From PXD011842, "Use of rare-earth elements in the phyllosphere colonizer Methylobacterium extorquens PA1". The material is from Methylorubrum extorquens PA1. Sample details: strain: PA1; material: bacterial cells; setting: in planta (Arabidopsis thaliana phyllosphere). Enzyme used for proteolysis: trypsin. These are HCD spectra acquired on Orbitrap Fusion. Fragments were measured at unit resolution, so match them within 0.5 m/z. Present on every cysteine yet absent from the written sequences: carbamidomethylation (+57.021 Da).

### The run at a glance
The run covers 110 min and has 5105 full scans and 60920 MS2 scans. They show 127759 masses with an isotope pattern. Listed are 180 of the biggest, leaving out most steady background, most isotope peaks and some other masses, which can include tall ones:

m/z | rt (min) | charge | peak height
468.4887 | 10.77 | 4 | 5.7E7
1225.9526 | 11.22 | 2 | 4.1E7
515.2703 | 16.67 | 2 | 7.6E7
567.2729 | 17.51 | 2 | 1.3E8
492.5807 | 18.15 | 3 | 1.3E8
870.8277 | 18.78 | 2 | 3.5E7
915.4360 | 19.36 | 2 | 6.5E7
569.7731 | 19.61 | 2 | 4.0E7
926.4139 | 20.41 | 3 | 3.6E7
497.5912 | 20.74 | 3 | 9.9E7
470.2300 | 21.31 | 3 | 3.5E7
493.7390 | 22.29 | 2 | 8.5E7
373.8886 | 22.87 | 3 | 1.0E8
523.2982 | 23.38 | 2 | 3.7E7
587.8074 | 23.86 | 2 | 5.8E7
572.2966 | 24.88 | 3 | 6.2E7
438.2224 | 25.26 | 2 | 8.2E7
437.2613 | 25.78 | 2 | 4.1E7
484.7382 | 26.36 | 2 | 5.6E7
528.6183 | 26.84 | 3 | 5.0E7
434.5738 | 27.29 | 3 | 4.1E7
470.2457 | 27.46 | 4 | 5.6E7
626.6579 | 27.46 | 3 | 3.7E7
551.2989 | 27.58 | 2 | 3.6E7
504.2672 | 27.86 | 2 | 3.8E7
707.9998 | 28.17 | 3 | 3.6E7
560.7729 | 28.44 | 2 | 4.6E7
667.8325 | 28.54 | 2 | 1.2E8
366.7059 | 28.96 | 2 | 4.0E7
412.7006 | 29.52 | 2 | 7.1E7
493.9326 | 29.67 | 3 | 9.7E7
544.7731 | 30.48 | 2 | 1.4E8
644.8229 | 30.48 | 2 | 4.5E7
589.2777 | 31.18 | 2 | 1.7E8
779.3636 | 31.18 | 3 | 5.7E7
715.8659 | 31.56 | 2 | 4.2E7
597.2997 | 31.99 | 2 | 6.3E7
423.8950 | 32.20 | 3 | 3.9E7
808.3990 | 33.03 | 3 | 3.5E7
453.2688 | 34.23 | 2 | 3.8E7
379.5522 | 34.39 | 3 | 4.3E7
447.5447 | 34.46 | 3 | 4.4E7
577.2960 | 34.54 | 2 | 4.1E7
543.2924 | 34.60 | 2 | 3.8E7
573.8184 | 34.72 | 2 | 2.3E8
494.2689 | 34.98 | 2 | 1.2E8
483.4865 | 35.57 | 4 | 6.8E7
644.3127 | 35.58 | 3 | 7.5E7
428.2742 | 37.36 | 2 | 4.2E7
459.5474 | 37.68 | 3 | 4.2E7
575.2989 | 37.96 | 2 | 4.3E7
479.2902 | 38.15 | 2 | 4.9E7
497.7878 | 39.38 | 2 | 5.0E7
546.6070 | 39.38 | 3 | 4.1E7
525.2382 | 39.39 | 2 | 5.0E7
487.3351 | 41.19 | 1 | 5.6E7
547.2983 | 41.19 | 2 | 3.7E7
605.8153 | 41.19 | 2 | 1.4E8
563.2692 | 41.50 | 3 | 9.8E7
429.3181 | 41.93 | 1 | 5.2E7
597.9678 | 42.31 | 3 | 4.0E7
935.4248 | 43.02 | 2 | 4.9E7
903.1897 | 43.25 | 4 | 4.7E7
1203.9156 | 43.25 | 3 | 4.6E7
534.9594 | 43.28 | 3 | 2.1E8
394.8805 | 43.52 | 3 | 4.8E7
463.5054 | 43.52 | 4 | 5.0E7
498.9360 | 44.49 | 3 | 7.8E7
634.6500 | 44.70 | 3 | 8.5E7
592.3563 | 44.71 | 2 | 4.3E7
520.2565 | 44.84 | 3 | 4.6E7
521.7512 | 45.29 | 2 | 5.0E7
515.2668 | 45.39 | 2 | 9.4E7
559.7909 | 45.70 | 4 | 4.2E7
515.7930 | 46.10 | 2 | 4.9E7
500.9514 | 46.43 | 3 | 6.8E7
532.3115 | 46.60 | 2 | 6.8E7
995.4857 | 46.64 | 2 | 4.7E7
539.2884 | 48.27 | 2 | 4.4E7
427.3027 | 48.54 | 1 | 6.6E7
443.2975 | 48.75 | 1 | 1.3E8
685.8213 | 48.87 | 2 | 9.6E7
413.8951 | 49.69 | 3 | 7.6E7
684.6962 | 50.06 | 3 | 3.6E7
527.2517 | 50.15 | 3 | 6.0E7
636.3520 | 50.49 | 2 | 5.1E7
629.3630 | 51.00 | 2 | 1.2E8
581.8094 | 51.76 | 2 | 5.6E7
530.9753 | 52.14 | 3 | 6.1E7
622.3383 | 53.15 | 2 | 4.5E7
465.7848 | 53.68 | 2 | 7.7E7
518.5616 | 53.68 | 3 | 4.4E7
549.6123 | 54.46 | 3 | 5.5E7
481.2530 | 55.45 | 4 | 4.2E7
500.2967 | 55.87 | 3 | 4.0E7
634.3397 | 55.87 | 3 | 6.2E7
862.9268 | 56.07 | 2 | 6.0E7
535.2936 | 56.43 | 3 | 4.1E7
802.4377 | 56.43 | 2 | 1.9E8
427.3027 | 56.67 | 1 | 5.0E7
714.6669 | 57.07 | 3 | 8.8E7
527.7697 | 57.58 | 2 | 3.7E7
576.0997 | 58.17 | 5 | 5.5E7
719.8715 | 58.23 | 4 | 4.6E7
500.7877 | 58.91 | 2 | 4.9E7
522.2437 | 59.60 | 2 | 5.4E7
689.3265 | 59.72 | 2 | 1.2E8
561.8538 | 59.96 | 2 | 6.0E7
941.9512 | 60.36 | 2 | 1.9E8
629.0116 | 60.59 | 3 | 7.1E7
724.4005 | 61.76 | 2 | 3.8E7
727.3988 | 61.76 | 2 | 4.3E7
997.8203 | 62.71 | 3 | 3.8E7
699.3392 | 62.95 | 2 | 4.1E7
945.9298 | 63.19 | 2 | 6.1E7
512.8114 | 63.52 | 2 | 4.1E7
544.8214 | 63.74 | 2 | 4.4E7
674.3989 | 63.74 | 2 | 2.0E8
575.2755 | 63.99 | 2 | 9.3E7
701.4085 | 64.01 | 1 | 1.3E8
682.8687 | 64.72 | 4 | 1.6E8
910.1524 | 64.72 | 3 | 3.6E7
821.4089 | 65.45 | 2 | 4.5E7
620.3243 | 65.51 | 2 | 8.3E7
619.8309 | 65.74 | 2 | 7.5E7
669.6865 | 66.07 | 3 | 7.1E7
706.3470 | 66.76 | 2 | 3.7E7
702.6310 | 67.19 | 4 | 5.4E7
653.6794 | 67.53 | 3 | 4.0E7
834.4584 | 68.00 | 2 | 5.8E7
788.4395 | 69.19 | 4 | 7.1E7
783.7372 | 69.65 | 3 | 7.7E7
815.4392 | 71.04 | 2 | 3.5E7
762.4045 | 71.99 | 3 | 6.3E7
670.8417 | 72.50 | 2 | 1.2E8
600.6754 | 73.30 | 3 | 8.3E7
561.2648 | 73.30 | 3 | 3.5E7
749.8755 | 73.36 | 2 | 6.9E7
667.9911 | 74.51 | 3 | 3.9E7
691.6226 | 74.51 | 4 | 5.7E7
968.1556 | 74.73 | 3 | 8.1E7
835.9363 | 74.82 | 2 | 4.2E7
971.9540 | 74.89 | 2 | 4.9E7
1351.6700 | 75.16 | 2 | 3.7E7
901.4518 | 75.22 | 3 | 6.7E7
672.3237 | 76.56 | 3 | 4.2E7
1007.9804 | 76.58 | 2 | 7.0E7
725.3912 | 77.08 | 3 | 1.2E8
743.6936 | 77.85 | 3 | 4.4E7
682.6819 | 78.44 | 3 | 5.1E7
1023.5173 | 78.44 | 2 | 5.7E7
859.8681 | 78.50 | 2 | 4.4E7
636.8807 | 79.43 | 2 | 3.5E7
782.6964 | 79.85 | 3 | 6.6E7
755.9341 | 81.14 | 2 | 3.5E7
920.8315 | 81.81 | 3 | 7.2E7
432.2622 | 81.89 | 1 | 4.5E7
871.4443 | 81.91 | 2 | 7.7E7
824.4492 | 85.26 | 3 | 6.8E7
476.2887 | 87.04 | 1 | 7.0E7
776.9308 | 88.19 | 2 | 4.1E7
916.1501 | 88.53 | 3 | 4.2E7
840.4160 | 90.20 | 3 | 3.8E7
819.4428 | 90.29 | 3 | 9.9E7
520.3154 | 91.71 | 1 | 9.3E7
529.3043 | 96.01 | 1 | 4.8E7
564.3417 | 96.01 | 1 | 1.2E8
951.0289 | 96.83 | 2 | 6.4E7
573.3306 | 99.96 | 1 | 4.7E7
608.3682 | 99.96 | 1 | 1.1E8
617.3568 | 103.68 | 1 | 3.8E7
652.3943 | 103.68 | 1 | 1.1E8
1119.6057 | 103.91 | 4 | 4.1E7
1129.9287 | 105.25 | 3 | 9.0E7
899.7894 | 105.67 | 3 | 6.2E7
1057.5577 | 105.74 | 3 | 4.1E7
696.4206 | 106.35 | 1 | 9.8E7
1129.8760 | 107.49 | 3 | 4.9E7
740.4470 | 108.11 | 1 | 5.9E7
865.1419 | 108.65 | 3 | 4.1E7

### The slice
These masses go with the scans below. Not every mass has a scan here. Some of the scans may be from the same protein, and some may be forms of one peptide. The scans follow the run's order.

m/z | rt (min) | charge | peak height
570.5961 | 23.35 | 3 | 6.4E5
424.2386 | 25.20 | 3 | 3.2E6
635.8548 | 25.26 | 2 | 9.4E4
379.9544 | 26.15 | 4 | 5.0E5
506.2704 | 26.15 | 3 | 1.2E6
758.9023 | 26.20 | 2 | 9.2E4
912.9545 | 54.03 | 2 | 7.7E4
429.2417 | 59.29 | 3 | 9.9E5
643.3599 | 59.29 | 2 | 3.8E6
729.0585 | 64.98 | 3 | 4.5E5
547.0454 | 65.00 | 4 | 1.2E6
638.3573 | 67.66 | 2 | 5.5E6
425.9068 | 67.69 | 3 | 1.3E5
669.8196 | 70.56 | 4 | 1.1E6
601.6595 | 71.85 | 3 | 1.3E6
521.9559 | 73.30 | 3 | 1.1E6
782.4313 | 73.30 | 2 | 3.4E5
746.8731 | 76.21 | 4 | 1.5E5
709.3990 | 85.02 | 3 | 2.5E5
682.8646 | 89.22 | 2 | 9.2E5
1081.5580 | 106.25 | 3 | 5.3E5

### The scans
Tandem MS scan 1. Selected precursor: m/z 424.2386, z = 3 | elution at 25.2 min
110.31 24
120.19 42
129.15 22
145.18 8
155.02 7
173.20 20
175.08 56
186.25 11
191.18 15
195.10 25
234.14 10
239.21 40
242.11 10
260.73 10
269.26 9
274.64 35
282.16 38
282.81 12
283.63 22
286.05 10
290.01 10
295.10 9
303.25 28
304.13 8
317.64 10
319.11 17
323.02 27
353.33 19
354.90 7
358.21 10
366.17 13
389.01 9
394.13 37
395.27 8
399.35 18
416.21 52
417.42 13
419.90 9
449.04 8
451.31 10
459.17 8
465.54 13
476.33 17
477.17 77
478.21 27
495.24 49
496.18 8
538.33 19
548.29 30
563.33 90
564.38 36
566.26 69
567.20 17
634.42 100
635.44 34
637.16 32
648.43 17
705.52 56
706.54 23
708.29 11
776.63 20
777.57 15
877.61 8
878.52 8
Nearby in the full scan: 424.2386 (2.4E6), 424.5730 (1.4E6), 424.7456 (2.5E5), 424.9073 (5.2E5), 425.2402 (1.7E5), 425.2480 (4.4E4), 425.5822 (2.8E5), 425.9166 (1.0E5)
First choice: HGGAATAAAFLKR
Confidence in the match: confident
Could also be: none close
From: Probable cytosol aminopeptidase (pepA, A9VXD6, Methylorubrum extorquens)
Peak assignments: 175.08 (y1) | 303.25 (y2) | 416.21 (y3) | 563.33 (y4) | 282.16 (y4++) | 634.42 (y5) | 705.52 (y6) | 353.33 (y6++) | 389.01 (y7++) | 877.61 (y8) | 195.10 (b2) | 394.13 (b5) | 495.24 (b6) | 566.26 (b7) | 283.63 (b7++) | 637.16 (b8) | 319.11 (b8++) | 708.29 (b9) | 354.90 (b9++) | 239.21 (b6-H2O++) | 548.29 (b7-H2O) | 274.64 (b7-H2O++) | 295.10 (a4) | 366.17 (a5 or b12+++) | 120.19 (immonium F) | 395.27 (b5 13C) | 496.18 (b6 13C) | 564.38 (y4 13C) | 567.20 (b7 13C) | 635.44 (y5 13C) | 706.54 (y6 13C)

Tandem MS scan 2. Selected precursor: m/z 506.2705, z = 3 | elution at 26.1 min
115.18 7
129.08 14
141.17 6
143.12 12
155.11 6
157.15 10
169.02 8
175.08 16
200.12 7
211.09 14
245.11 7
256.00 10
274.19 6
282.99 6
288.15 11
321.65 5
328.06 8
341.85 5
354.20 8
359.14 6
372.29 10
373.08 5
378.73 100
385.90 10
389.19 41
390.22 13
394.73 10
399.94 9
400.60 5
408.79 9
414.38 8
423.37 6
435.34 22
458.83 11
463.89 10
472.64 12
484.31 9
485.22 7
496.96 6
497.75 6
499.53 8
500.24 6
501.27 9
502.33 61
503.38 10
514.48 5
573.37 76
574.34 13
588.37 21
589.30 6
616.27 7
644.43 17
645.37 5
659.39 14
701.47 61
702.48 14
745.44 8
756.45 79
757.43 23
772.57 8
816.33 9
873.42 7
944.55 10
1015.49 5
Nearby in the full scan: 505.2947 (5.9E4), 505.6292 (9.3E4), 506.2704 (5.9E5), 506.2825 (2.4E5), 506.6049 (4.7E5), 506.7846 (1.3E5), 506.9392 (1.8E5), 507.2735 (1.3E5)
First choice: KKDEDEAGAALTLR
Confidence in the match: confident
Could also be: none close
From: Probable cytosol aminopeptidase (pepA, A9VXD6, Methylorubrum extorquens)
Peak assignments: 175.08 (y1) | 288.15 (y2) | 389.19 (y3) | 502.33 (y4) | 573.37 (y5) | 644.43 (y6) | 701.47 (y7) | 772.57 (y8) | 129.08 (b2++) | 372.29 (b3) | 501.27 (b4) | 616.27 (b5) | 745.44 (b6) | 816.33 (b7) | 408.79 (b7++) | 873.42 (b8) | 944.55 (b9) | 472.64 (b9++) | 1015.49 (b10) | 157.15 (y1-H2O) | 354.20 (b3-H2O) | 463.89 (b9-H2O++ or y13+++) | 484.31 (y4-H2O or b4-NH3) | 390.22 (y3 13C) | 503.38 (y4 13C) | 574.34 (y5 13C) | 645.37 (y6 13C) | 702.48 (y7 13C)

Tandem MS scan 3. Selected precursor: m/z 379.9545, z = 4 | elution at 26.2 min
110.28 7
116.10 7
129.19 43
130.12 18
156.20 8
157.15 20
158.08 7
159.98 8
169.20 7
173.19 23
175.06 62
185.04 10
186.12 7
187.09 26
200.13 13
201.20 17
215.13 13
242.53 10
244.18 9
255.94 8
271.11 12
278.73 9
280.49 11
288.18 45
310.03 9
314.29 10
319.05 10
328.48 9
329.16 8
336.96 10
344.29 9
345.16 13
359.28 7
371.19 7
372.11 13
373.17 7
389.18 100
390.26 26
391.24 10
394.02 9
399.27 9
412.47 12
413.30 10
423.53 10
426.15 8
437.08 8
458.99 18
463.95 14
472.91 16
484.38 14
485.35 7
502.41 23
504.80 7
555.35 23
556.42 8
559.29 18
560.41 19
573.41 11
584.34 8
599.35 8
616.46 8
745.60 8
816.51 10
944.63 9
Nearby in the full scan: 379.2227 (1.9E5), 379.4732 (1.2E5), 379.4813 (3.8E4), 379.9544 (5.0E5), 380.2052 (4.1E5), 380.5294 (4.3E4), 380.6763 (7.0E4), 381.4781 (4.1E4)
Same neutral mass as scan 2, in a different charge state and at about the same time. The peaks in common include that scan's b3, b5, b7, b9++, y1, y2, y3 and y4.
First choice: KKDEDEAGAALTLR
Confidence in the match: confident
Could also be: none close
From: Probable cytosol aminopeptidase (pepA, A9VXD6, Methylorubrum extorquens)
Peak assignments: 175.06 (y1) | 288.18 (y2) | 389.18 (y3) | 502.41 (y4) | 129.19 (b2++) | 372.11 (b3) | 616.46 (b5) | 816.51 (b7) | 437.08 (b8++) | 472.91 (b9++) | 157.15 (y1-H2O) | 271.11 (y2-NH3) | 371.19 (y3-H2O) | 555.35 (y5-H2O) | 599.35 (b5-NH3) | 344.29 (a3) | 484.38 (y4-H2O or b4-NH3) | 573.41 (y5 or y11++) | 390.26 (y3 13C) | 556.42 (y5-H2O 13C)

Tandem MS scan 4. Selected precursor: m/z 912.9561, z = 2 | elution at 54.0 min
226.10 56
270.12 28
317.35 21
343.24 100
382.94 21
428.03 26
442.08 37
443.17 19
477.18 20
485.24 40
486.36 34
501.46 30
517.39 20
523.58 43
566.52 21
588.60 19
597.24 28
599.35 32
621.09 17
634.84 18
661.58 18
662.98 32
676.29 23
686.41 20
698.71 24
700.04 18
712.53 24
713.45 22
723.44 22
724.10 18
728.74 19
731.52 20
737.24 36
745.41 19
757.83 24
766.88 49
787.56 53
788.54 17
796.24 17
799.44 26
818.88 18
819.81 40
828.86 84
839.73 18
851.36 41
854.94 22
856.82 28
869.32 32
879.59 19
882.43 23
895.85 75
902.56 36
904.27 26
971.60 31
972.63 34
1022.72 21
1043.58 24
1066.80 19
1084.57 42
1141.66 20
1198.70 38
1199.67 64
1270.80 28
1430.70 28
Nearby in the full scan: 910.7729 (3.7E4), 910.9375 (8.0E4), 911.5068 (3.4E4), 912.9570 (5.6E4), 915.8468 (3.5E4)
First choice: LGPQCAGGLALSANGDPAR
Confidence in the match: confident
Could also be: none close
From: Molybdenum cofactor guanylyltransferase (mobA, A0A2N9AJ01, Methylorubrum extorquens)
Peak assignments: 343.24 (y3) | 787.56 (y8) | 971.60 (y10) | 1084.57 (y11) | 1141.66 (y12) | 1198.70 (y13) | 723.44 (b8-H2O) | 599.35 (a6) | 904.27 (parent-H2O++) | 788.54 (y8 13C)

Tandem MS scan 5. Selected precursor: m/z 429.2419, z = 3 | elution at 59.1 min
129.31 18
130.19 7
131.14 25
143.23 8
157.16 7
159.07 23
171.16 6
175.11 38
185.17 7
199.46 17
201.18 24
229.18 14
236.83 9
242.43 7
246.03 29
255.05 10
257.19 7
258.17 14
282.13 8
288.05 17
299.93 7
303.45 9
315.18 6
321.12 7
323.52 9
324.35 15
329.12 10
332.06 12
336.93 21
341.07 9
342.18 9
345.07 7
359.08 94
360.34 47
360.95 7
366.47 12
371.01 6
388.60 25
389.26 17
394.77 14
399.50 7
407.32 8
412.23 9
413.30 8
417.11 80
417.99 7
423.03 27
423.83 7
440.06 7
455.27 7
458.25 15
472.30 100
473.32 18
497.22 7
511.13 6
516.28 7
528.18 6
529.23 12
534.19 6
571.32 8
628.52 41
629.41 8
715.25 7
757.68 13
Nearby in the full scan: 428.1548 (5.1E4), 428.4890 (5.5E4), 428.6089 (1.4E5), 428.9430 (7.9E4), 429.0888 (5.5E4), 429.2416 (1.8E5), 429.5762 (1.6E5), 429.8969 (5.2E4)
First choice: SAEAVAEGVILAR
Confidence in the match: confident
Could also be: none close
From: Probable cytosol aminopeptidase (pepA, A9VXD6, Methylorubrum extorquens)
Peak assignments: 175.11 (y1) | 246.03 (y2) | 472.30 (y4) | 236.83 (y4++) | 571.32 (y5) | 628.52 (y6) | 159.07 (b2) | 288.05 (b3) | 359.08 (b4) | 458.25 (b5) | 529.23 (b6) | 715.25 (b8) | 157.16 (y1-H2O) | 342.18 (y3-NH3) | 131.14 (a2) | 473.32 (y4 13C) | 629.41 (y6 13C)

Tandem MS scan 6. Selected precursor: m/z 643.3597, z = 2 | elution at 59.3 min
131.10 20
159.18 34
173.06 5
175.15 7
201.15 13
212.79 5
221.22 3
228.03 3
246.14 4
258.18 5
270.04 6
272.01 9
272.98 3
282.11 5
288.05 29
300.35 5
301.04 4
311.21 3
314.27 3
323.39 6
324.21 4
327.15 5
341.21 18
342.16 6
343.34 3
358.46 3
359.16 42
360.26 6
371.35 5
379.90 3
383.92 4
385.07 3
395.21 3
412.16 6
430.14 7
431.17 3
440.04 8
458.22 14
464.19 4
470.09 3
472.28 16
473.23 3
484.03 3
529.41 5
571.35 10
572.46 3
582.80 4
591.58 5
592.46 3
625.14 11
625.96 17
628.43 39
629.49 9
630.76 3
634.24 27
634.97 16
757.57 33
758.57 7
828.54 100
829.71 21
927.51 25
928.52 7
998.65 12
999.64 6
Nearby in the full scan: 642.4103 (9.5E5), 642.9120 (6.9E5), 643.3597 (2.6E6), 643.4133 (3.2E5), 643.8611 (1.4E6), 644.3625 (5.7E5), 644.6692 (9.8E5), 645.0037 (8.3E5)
The same neutral mass as scan 5, in a different charge state and at about the same time. Shared peaks include scan 5's b3, b5, b6, y1, y2, y4, y5 and y6.
First choice: SAEAVAEGVILAR
Confidence in the match: confident
Could also be: none close
From: Probable cytosol aminopeptidase (pepA, A9VXD6, Methylorubrum extorquens)
Peak assignments: 175.15 (y1) | 246.14 (y2) | 472.28 (y4) | 571.35 (y5) | 628.43 (y6) | 757.57 (y7) | 828.54 (y8) | 998.65 (y10) | 159.18 (b2) | 288.05 (b3) | 458.22 (b5) | 529.41 (b6) | 270.04 (b3-H2O) | 131.10 (a2) | 430.14 (a5) | 341.21 (y3-H2O or b4-H2O) | 359.16 (b4 or y3) | 927.51 (b10 or y9) | 634.24 (parent-H2O++) | 473.23 (y4 13C) | 572.46 (y5 13C) | 629.49 (y6 13C) | 758.57 (y7 13C) | 829.71 (y8 13C) | 999.64 (y10 13C)

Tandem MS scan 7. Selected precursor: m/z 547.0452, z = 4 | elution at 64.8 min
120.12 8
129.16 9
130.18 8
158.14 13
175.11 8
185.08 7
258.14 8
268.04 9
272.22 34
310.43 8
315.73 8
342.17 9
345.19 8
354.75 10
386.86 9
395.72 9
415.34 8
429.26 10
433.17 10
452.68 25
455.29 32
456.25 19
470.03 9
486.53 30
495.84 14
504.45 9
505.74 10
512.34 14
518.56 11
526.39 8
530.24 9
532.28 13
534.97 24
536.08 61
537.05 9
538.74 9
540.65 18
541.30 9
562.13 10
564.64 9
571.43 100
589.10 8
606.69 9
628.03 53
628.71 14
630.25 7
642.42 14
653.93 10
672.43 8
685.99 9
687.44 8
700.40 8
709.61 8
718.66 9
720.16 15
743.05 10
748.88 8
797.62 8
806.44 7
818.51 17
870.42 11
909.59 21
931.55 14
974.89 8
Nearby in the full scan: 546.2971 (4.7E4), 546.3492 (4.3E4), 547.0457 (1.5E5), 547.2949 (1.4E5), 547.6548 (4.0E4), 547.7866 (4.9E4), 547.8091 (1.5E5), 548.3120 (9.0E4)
First choice: MKEIGMGALLAVAQGSAREPR
Confidence in the match: confident
Could also be: none close
From: Probable cytosol aminopeptidase (pepA, A9VXD6, Methylorubrum extorquens)
Peak assignments: 175.11 (y1) | 272.22 (y2) | 386.86 (y7++) | 486.53 (y9++) | 536.08 (y10++) | 571.43 (y11++) | 628.03 (y12++) | 720.16 (y14++) | 748.88 (y15++) | 818.51 (b8) | 931.55 (b9) | 158.14 (y1-NH3) | 541.30 (b5-H2O) | 672.43 (b6-H2O)

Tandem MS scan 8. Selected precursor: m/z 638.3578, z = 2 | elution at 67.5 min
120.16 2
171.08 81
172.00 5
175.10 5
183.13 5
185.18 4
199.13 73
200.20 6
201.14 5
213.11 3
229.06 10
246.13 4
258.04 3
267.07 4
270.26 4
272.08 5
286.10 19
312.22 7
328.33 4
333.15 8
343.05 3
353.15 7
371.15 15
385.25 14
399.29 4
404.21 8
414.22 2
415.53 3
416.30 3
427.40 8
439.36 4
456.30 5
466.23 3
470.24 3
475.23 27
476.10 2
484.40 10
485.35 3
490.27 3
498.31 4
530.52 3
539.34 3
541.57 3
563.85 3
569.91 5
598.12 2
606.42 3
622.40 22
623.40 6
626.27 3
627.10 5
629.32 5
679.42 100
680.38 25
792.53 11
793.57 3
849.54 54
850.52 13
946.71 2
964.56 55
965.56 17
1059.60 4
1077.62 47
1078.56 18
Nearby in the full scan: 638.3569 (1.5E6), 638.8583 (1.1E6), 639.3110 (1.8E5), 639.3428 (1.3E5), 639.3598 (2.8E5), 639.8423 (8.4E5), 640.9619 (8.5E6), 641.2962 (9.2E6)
First choice: VVIDGLGFAASAR
Confidence in the match: confident
Could also be: none close
From: Probable cytosol aminopeptidase (pepA, A9VXD6, Methylorubrum extorquens)
Peak assignments: 175.10 (y1) | 246.13 (y2) | 333.15 (y3) | 404.21 (y4) | 475.23 (y5) | 622.40 (y6) | 679.42 (y7) | 792.53 (y8) | 849.54 (y9) | 964.56 (y10) | 1077.62 (y11) | 199.13 (b2) | 312.22 (b3) | 427.40 (b4) | 484.40 (b5) | 229.06 (y2-NH3) | 1059.60 (y11-H2O) | 466.23 (b5-H2O) | 171.08 (a2) | 399.29 (a4) | 456.30 (a5) | 120.16 (immonium F) | 476.10 (y5 13C) | 485.35 (b5 13C) | 623.40 (y6 13C) | 680.38 (y7 13C) | 793.57 (y8 13C) | 850.52 (y9 13C) | 965.56 (y10 13C) | 1078.56 (y11 13C)

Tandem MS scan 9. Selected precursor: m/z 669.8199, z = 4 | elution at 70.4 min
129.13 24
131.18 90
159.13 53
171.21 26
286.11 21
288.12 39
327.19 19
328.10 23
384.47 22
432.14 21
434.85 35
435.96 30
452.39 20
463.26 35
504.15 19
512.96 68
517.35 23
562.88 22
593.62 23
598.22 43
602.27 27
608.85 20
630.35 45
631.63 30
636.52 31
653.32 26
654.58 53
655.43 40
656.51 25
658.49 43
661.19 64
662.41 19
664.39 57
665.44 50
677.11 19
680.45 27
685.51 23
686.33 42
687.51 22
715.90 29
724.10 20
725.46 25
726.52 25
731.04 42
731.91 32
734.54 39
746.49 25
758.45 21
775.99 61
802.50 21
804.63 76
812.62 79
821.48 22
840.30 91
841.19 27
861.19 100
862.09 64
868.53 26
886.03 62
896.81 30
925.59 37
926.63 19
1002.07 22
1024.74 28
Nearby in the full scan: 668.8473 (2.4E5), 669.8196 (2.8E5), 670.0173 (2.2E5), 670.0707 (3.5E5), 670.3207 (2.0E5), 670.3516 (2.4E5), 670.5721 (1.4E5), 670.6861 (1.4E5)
First choice: SAGGMEDMKGDMGGSAAVVGTLHALASR
Confidence in the match: probable
Could also be: none close
From: Probable cytosol aminopeptidase (pepA, A9VXD6, Methylorubrum extorquens)
Peak assignments: 517.35 (y5) | 654.58 (y6) | 384.47 (y7++) | 868.53 (y8) | 434.85 (y8++) | 925.59 (y9) | 1024.74 (y10) | 512.96 (y10++) | 677.11 (y14++) | 802.50 (y24+++) | 821.48 (y25+++) | 840.30 (y26+++) | 159.13 (b2) | 131.18 (a2) | 926.63 (y9 13C)

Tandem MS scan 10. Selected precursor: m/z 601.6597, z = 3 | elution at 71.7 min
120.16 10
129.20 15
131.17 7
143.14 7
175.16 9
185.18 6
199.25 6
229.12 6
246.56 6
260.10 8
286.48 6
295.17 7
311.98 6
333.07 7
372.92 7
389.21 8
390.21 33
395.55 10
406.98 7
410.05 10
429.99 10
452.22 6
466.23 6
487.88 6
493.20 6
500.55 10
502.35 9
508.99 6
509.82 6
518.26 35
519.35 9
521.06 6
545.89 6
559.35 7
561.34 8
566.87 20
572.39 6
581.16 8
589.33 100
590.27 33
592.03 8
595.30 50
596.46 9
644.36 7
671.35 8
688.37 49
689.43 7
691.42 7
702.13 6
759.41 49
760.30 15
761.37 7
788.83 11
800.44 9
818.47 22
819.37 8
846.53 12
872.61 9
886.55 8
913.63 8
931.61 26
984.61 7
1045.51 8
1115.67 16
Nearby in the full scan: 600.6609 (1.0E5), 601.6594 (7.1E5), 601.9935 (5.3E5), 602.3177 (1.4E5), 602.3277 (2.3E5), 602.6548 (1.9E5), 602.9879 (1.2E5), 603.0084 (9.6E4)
Against scan 7, this peptide measures about 382.19 Da lighter. The peaks in common include that scan's b8, b9 and y1. Moved by the same mass, divided by the ion's charge: that scan's y9++ to 295.17 (y6++ here).
First choice: MKEIGMGALLAVAQGSAR
Confidence in the match: confident
Could also be: none close
From: Probable cytosol aminopeptidase (pepA, A9VXD6, Methylorubrum extorquens)
Peak assignments: 175.16 (y1) | 333.07 (y3) | 390.21 (y4) | 518.26 (y5) | 589.33 (y6) | 295.17 (y6++) | 688.37 (y7) | 759.41 (y8) | 872.61 (y9) | 260.10 (b2) | 389.21 (b3) | 502.35 (b4) | 559.35 (b5) | 818.47 (b8) | 410.05 (b8++) | 931.61 (b9) | 466.23 (b9++) | 1115.67 (b11) | 229.12 (y2-NH3) | 572.39 (y6-NH3) | 671.35 (y7-NH3) | 800.44 (b8-H2O) | 519.35 (y5 13C) | 590.27 (y6 13C) | 689.43 (y7 13C) | 760.30 (y8 13C) | 819.37 (b8 13C)

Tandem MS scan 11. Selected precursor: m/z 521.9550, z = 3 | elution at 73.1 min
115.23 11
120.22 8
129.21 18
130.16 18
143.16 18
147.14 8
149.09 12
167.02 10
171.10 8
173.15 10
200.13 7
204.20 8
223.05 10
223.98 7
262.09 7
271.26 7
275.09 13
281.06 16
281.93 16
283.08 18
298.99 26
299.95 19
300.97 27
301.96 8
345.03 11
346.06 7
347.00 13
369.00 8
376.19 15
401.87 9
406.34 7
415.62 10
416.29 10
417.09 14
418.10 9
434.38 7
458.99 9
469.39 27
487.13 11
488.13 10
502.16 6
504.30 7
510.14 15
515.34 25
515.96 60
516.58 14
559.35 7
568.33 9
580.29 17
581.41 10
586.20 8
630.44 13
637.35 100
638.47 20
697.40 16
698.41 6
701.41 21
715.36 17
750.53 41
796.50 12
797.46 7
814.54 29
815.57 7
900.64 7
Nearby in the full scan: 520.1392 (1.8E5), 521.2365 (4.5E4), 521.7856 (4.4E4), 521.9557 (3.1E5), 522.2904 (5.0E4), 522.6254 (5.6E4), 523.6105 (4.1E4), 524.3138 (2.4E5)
First choice: AKIDWTVLGGFTAGK
Confidence in the match: confident
Could also be: none close
From: Probable cytosol aminopeptidase (pepA, A9VXD6, Methylorubrum extorquens)
Peak assignments: 147.14 (y1) | 204.20 (y2) | 275.09 (y3) | 376.19 (y4) | 262.09 (y5++) | 580.29 (y6) | 637.35 (y7) | 750.53 (y8) | 200.13 (b2) | 715.36 (b6) | 814.54 (b7) | 697.40 (b6-H2O) | 515.96 (parent-H2O+++) | 638.47 (y7 13C) | 815.57 (b7 13C)

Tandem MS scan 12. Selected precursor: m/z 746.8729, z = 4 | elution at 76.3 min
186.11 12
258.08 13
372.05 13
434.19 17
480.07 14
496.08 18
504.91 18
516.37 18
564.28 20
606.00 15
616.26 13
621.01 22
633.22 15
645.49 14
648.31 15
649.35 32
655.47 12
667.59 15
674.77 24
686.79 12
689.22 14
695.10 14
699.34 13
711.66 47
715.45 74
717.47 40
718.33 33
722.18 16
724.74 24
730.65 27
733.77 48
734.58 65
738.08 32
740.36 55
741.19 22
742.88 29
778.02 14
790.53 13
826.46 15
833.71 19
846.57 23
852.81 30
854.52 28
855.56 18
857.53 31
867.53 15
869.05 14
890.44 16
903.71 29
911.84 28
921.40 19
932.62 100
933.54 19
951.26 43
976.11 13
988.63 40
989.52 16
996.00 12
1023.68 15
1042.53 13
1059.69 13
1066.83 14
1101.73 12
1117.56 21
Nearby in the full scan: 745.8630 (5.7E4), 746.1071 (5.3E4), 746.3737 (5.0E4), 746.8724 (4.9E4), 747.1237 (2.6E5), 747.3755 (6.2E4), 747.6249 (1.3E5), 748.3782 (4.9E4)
First choice: RYVNDVPWAHLDIAGVGMSSTPSEINR
Confidence in the match: likely
Could also be: none close
From: Probable cytosol aminopeptidase (pepA, A9VXD6, Methylorubrum extorquens), if the peptide is right
Peak assignments: 715.45 (y6) | 648.31 (b5) | 1101.73 (b9) | 733.77 (b12++) | 790.53 (b13++) | 854.52 (b15++) | 932.62 (b17++)

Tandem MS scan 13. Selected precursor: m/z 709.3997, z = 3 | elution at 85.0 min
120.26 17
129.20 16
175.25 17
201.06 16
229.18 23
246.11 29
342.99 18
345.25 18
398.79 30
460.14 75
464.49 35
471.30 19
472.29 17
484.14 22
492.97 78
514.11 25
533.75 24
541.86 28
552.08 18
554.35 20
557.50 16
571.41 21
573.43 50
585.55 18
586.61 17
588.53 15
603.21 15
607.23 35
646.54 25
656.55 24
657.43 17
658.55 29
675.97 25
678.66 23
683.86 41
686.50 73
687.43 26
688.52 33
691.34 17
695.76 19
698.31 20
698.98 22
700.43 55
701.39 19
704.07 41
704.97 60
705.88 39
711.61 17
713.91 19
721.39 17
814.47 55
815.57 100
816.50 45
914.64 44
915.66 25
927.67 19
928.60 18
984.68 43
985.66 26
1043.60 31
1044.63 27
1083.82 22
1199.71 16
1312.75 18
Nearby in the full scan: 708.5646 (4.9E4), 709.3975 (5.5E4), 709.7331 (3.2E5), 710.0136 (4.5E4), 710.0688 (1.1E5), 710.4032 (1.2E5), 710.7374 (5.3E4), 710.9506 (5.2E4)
First choice: RVSELTQLGVEVEILDVAR
Confidence in the match: confident
Could also be: none close
From: Probable cytosol aminopeptidase (pepA, A9VXD6, Methylorubrum extorquens)
Peak assignments: 175.25 (y1) | 246.11 (y2) | 345.25 (y3) | 460.14 (y4) | 573.43 (y5) | 815.57 (y7) | 914.64 (y8) | 1043.60 (y9) | 1199.71 (y11) | 1312.75 (y12) | 585.55 (b5) | 814.47 (b7) | 927.67 (b8) | 464.49 (b8++) | 984.68 (b9) | 492.97 (b9++) | 1083.82 (b10) | 607.23 (b11++) | 656.55 (b12++) | 229.18 (y2-NH3) | 129.20 (a1) | 686.50 (y6 or b6) | 721.39 (y13++ or b13++) | 816.50 (y7 13C) | 915.66 (y8 13C)

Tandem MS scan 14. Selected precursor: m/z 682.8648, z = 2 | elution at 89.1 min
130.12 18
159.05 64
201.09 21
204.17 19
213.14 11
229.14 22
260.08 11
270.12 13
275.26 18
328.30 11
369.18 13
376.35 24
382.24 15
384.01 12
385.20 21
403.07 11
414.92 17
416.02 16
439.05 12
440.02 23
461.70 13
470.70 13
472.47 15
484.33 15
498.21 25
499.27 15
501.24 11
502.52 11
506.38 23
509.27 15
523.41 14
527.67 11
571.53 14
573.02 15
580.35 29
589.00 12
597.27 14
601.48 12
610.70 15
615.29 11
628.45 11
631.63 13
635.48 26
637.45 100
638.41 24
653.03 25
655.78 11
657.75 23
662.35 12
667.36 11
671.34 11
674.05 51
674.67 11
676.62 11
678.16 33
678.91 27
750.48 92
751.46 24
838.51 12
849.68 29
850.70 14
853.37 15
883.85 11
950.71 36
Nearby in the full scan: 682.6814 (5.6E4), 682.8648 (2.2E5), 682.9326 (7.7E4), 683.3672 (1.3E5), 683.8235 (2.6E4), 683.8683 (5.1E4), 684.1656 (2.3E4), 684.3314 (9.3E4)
Compared with scan 11, the neutral mass is about 199.13 Da lighter. Shared peaks include that scan's y2, y3, y4, y6, y7 and y8. Shifted by that mass: scan 11's b7 to 615.29 (b5 here).
First choice: IDWTVLGGFTAGK
Confidence in the match: confident
Could also be: none close
From: Probable cytosol aminopeptidase (pepA, A9VXD6, Methylorubrum extorquens)
Peak assignments: 204.17 (y2) | 275.26 (y3) | 376.35 (y4) | 523.41 (y5) | 580.35 (y6) | 637.45 (y7) | 750.48 (y8) | 849.68 (y9) | 950.71 (y10) | 229.14 (b2) | 615.29 (b5) | 130.12 (y1-NH3) | 506.38 (y5-NH3) | 498.21 (b4-H2O) | 674.05 (parent-H2O++) | 159.05 (immonium W) | 638.41 (y7 13C) | 751.46 (y8 13C) | 850.70 (y9 13C)

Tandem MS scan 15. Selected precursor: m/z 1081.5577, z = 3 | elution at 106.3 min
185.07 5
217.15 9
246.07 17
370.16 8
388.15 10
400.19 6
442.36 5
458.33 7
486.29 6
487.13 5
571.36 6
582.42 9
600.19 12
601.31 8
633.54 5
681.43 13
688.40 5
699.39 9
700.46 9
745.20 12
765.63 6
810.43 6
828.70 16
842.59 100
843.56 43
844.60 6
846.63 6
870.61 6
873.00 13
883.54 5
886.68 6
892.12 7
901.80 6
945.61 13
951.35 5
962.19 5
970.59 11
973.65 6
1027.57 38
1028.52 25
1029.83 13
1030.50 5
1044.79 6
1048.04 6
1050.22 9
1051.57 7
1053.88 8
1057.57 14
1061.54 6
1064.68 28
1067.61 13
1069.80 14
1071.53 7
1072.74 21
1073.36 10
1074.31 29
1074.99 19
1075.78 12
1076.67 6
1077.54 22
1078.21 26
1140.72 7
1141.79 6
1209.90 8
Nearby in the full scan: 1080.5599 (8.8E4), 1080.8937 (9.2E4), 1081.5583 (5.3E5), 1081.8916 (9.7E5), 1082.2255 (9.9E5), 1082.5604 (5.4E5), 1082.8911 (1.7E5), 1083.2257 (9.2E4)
First choice: GTGGDLVVFVGDDLALSGAASEALGQPGTELVAR
Confidence in the match: probable
Could also be: none close
From: Probable cytosol aminopeptidase (pepA, A9VXD6, Methylorubrum extorquens)
Peak assignments: 246.07 (y2) | 458.33 (y4) | 688.40 (y6) | 745.20 (y7) | 842.59 (y8) | 970.59 (y9) | 1027.57 (y10) | 388.15 (b5) | 600.19 (b7) | 699.39 (b8) | 846.63 (b9) | 945.61 (b10) | 873.00 (b19++) | 370.16 (b5-H2O) | 582.42 (b7-H2O) | 681.43 (b8-H2O) | 828.70 (b18-H2O++) | 843.56 (y8 13C) | 1028.52 (y10 13C)

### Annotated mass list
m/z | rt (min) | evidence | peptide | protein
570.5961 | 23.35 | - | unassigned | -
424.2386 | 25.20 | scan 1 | HGGAATAAAFLKR | pepA
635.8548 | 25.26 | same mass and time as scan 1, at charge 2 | HGGAATAAAFLKR | pepA
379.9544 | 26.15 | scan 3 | KKDEDEAGAALTLR | pepA
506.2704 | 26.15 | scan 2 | KKDEDEAGAALTLR | pepA
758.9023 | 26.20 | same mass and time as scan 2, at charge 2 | KKDEDEAGAALTLR | pepA
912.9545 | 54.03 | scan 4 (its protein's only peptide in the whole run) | LGPQCAGGLALSANGDPAR | mobA (rests on one peptide)
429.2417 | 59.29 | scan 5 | SAEAVAEGVILAR | pepA
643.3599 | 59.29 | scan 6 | SAEAVAEGVILAR | pepA
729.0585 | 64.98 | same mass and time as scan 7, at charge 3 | MKEIGMGALLAVAQGSAREPR | pepA
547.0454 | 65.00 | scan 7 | MKEIGMGALLAVAQGSAREPR | pepA
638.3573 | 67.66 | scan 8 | VVIDGLGFAASAR | pepA
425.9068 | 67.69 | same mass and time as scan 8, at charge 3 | VVIDGLGFAASAR | pepA
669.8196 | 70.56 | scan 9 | SAGGMEDMKGDMGGSAAVVGTLHALASR | pepA
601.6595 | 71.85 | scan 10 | MKEIGMGALLAVAQGSAR | pepA
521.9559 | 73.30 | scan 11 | AKIDWTVLGGFTAGK | pepA
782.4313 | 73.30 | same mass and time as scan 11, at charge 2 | AKIDWTVLGGFTAGK | pepA
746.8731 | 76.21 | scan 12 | RYVNDVPWAHLDIAGVGMSSTPSEINR (uncertain) | pepA, if the peptide is right
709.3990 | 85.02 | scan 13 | RVSELTQLGVEVEILDVAR | pepA
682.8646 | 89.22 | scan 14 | IDWTVLGGFTAGK | pepA
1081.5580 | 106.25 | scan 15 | GTGGDLVVFVGDDLALSGAASEALGQPGTELVAR | pepA

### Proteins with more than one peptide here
- Scans 1, 2, 3, 5, 6, 7, 8, 9, 10, 11, 13, 14 and 15: 11 peptides of Probable cytosol aminopeptidase (pepA, A9VXD6, Methylorubrum extorquens). These scans cover residues 16-49, 89-103, 111-123, 146-159, 172-184, 202-241, 276-303 and 438-450 of its 497 residues. Scan 12 may belong here too.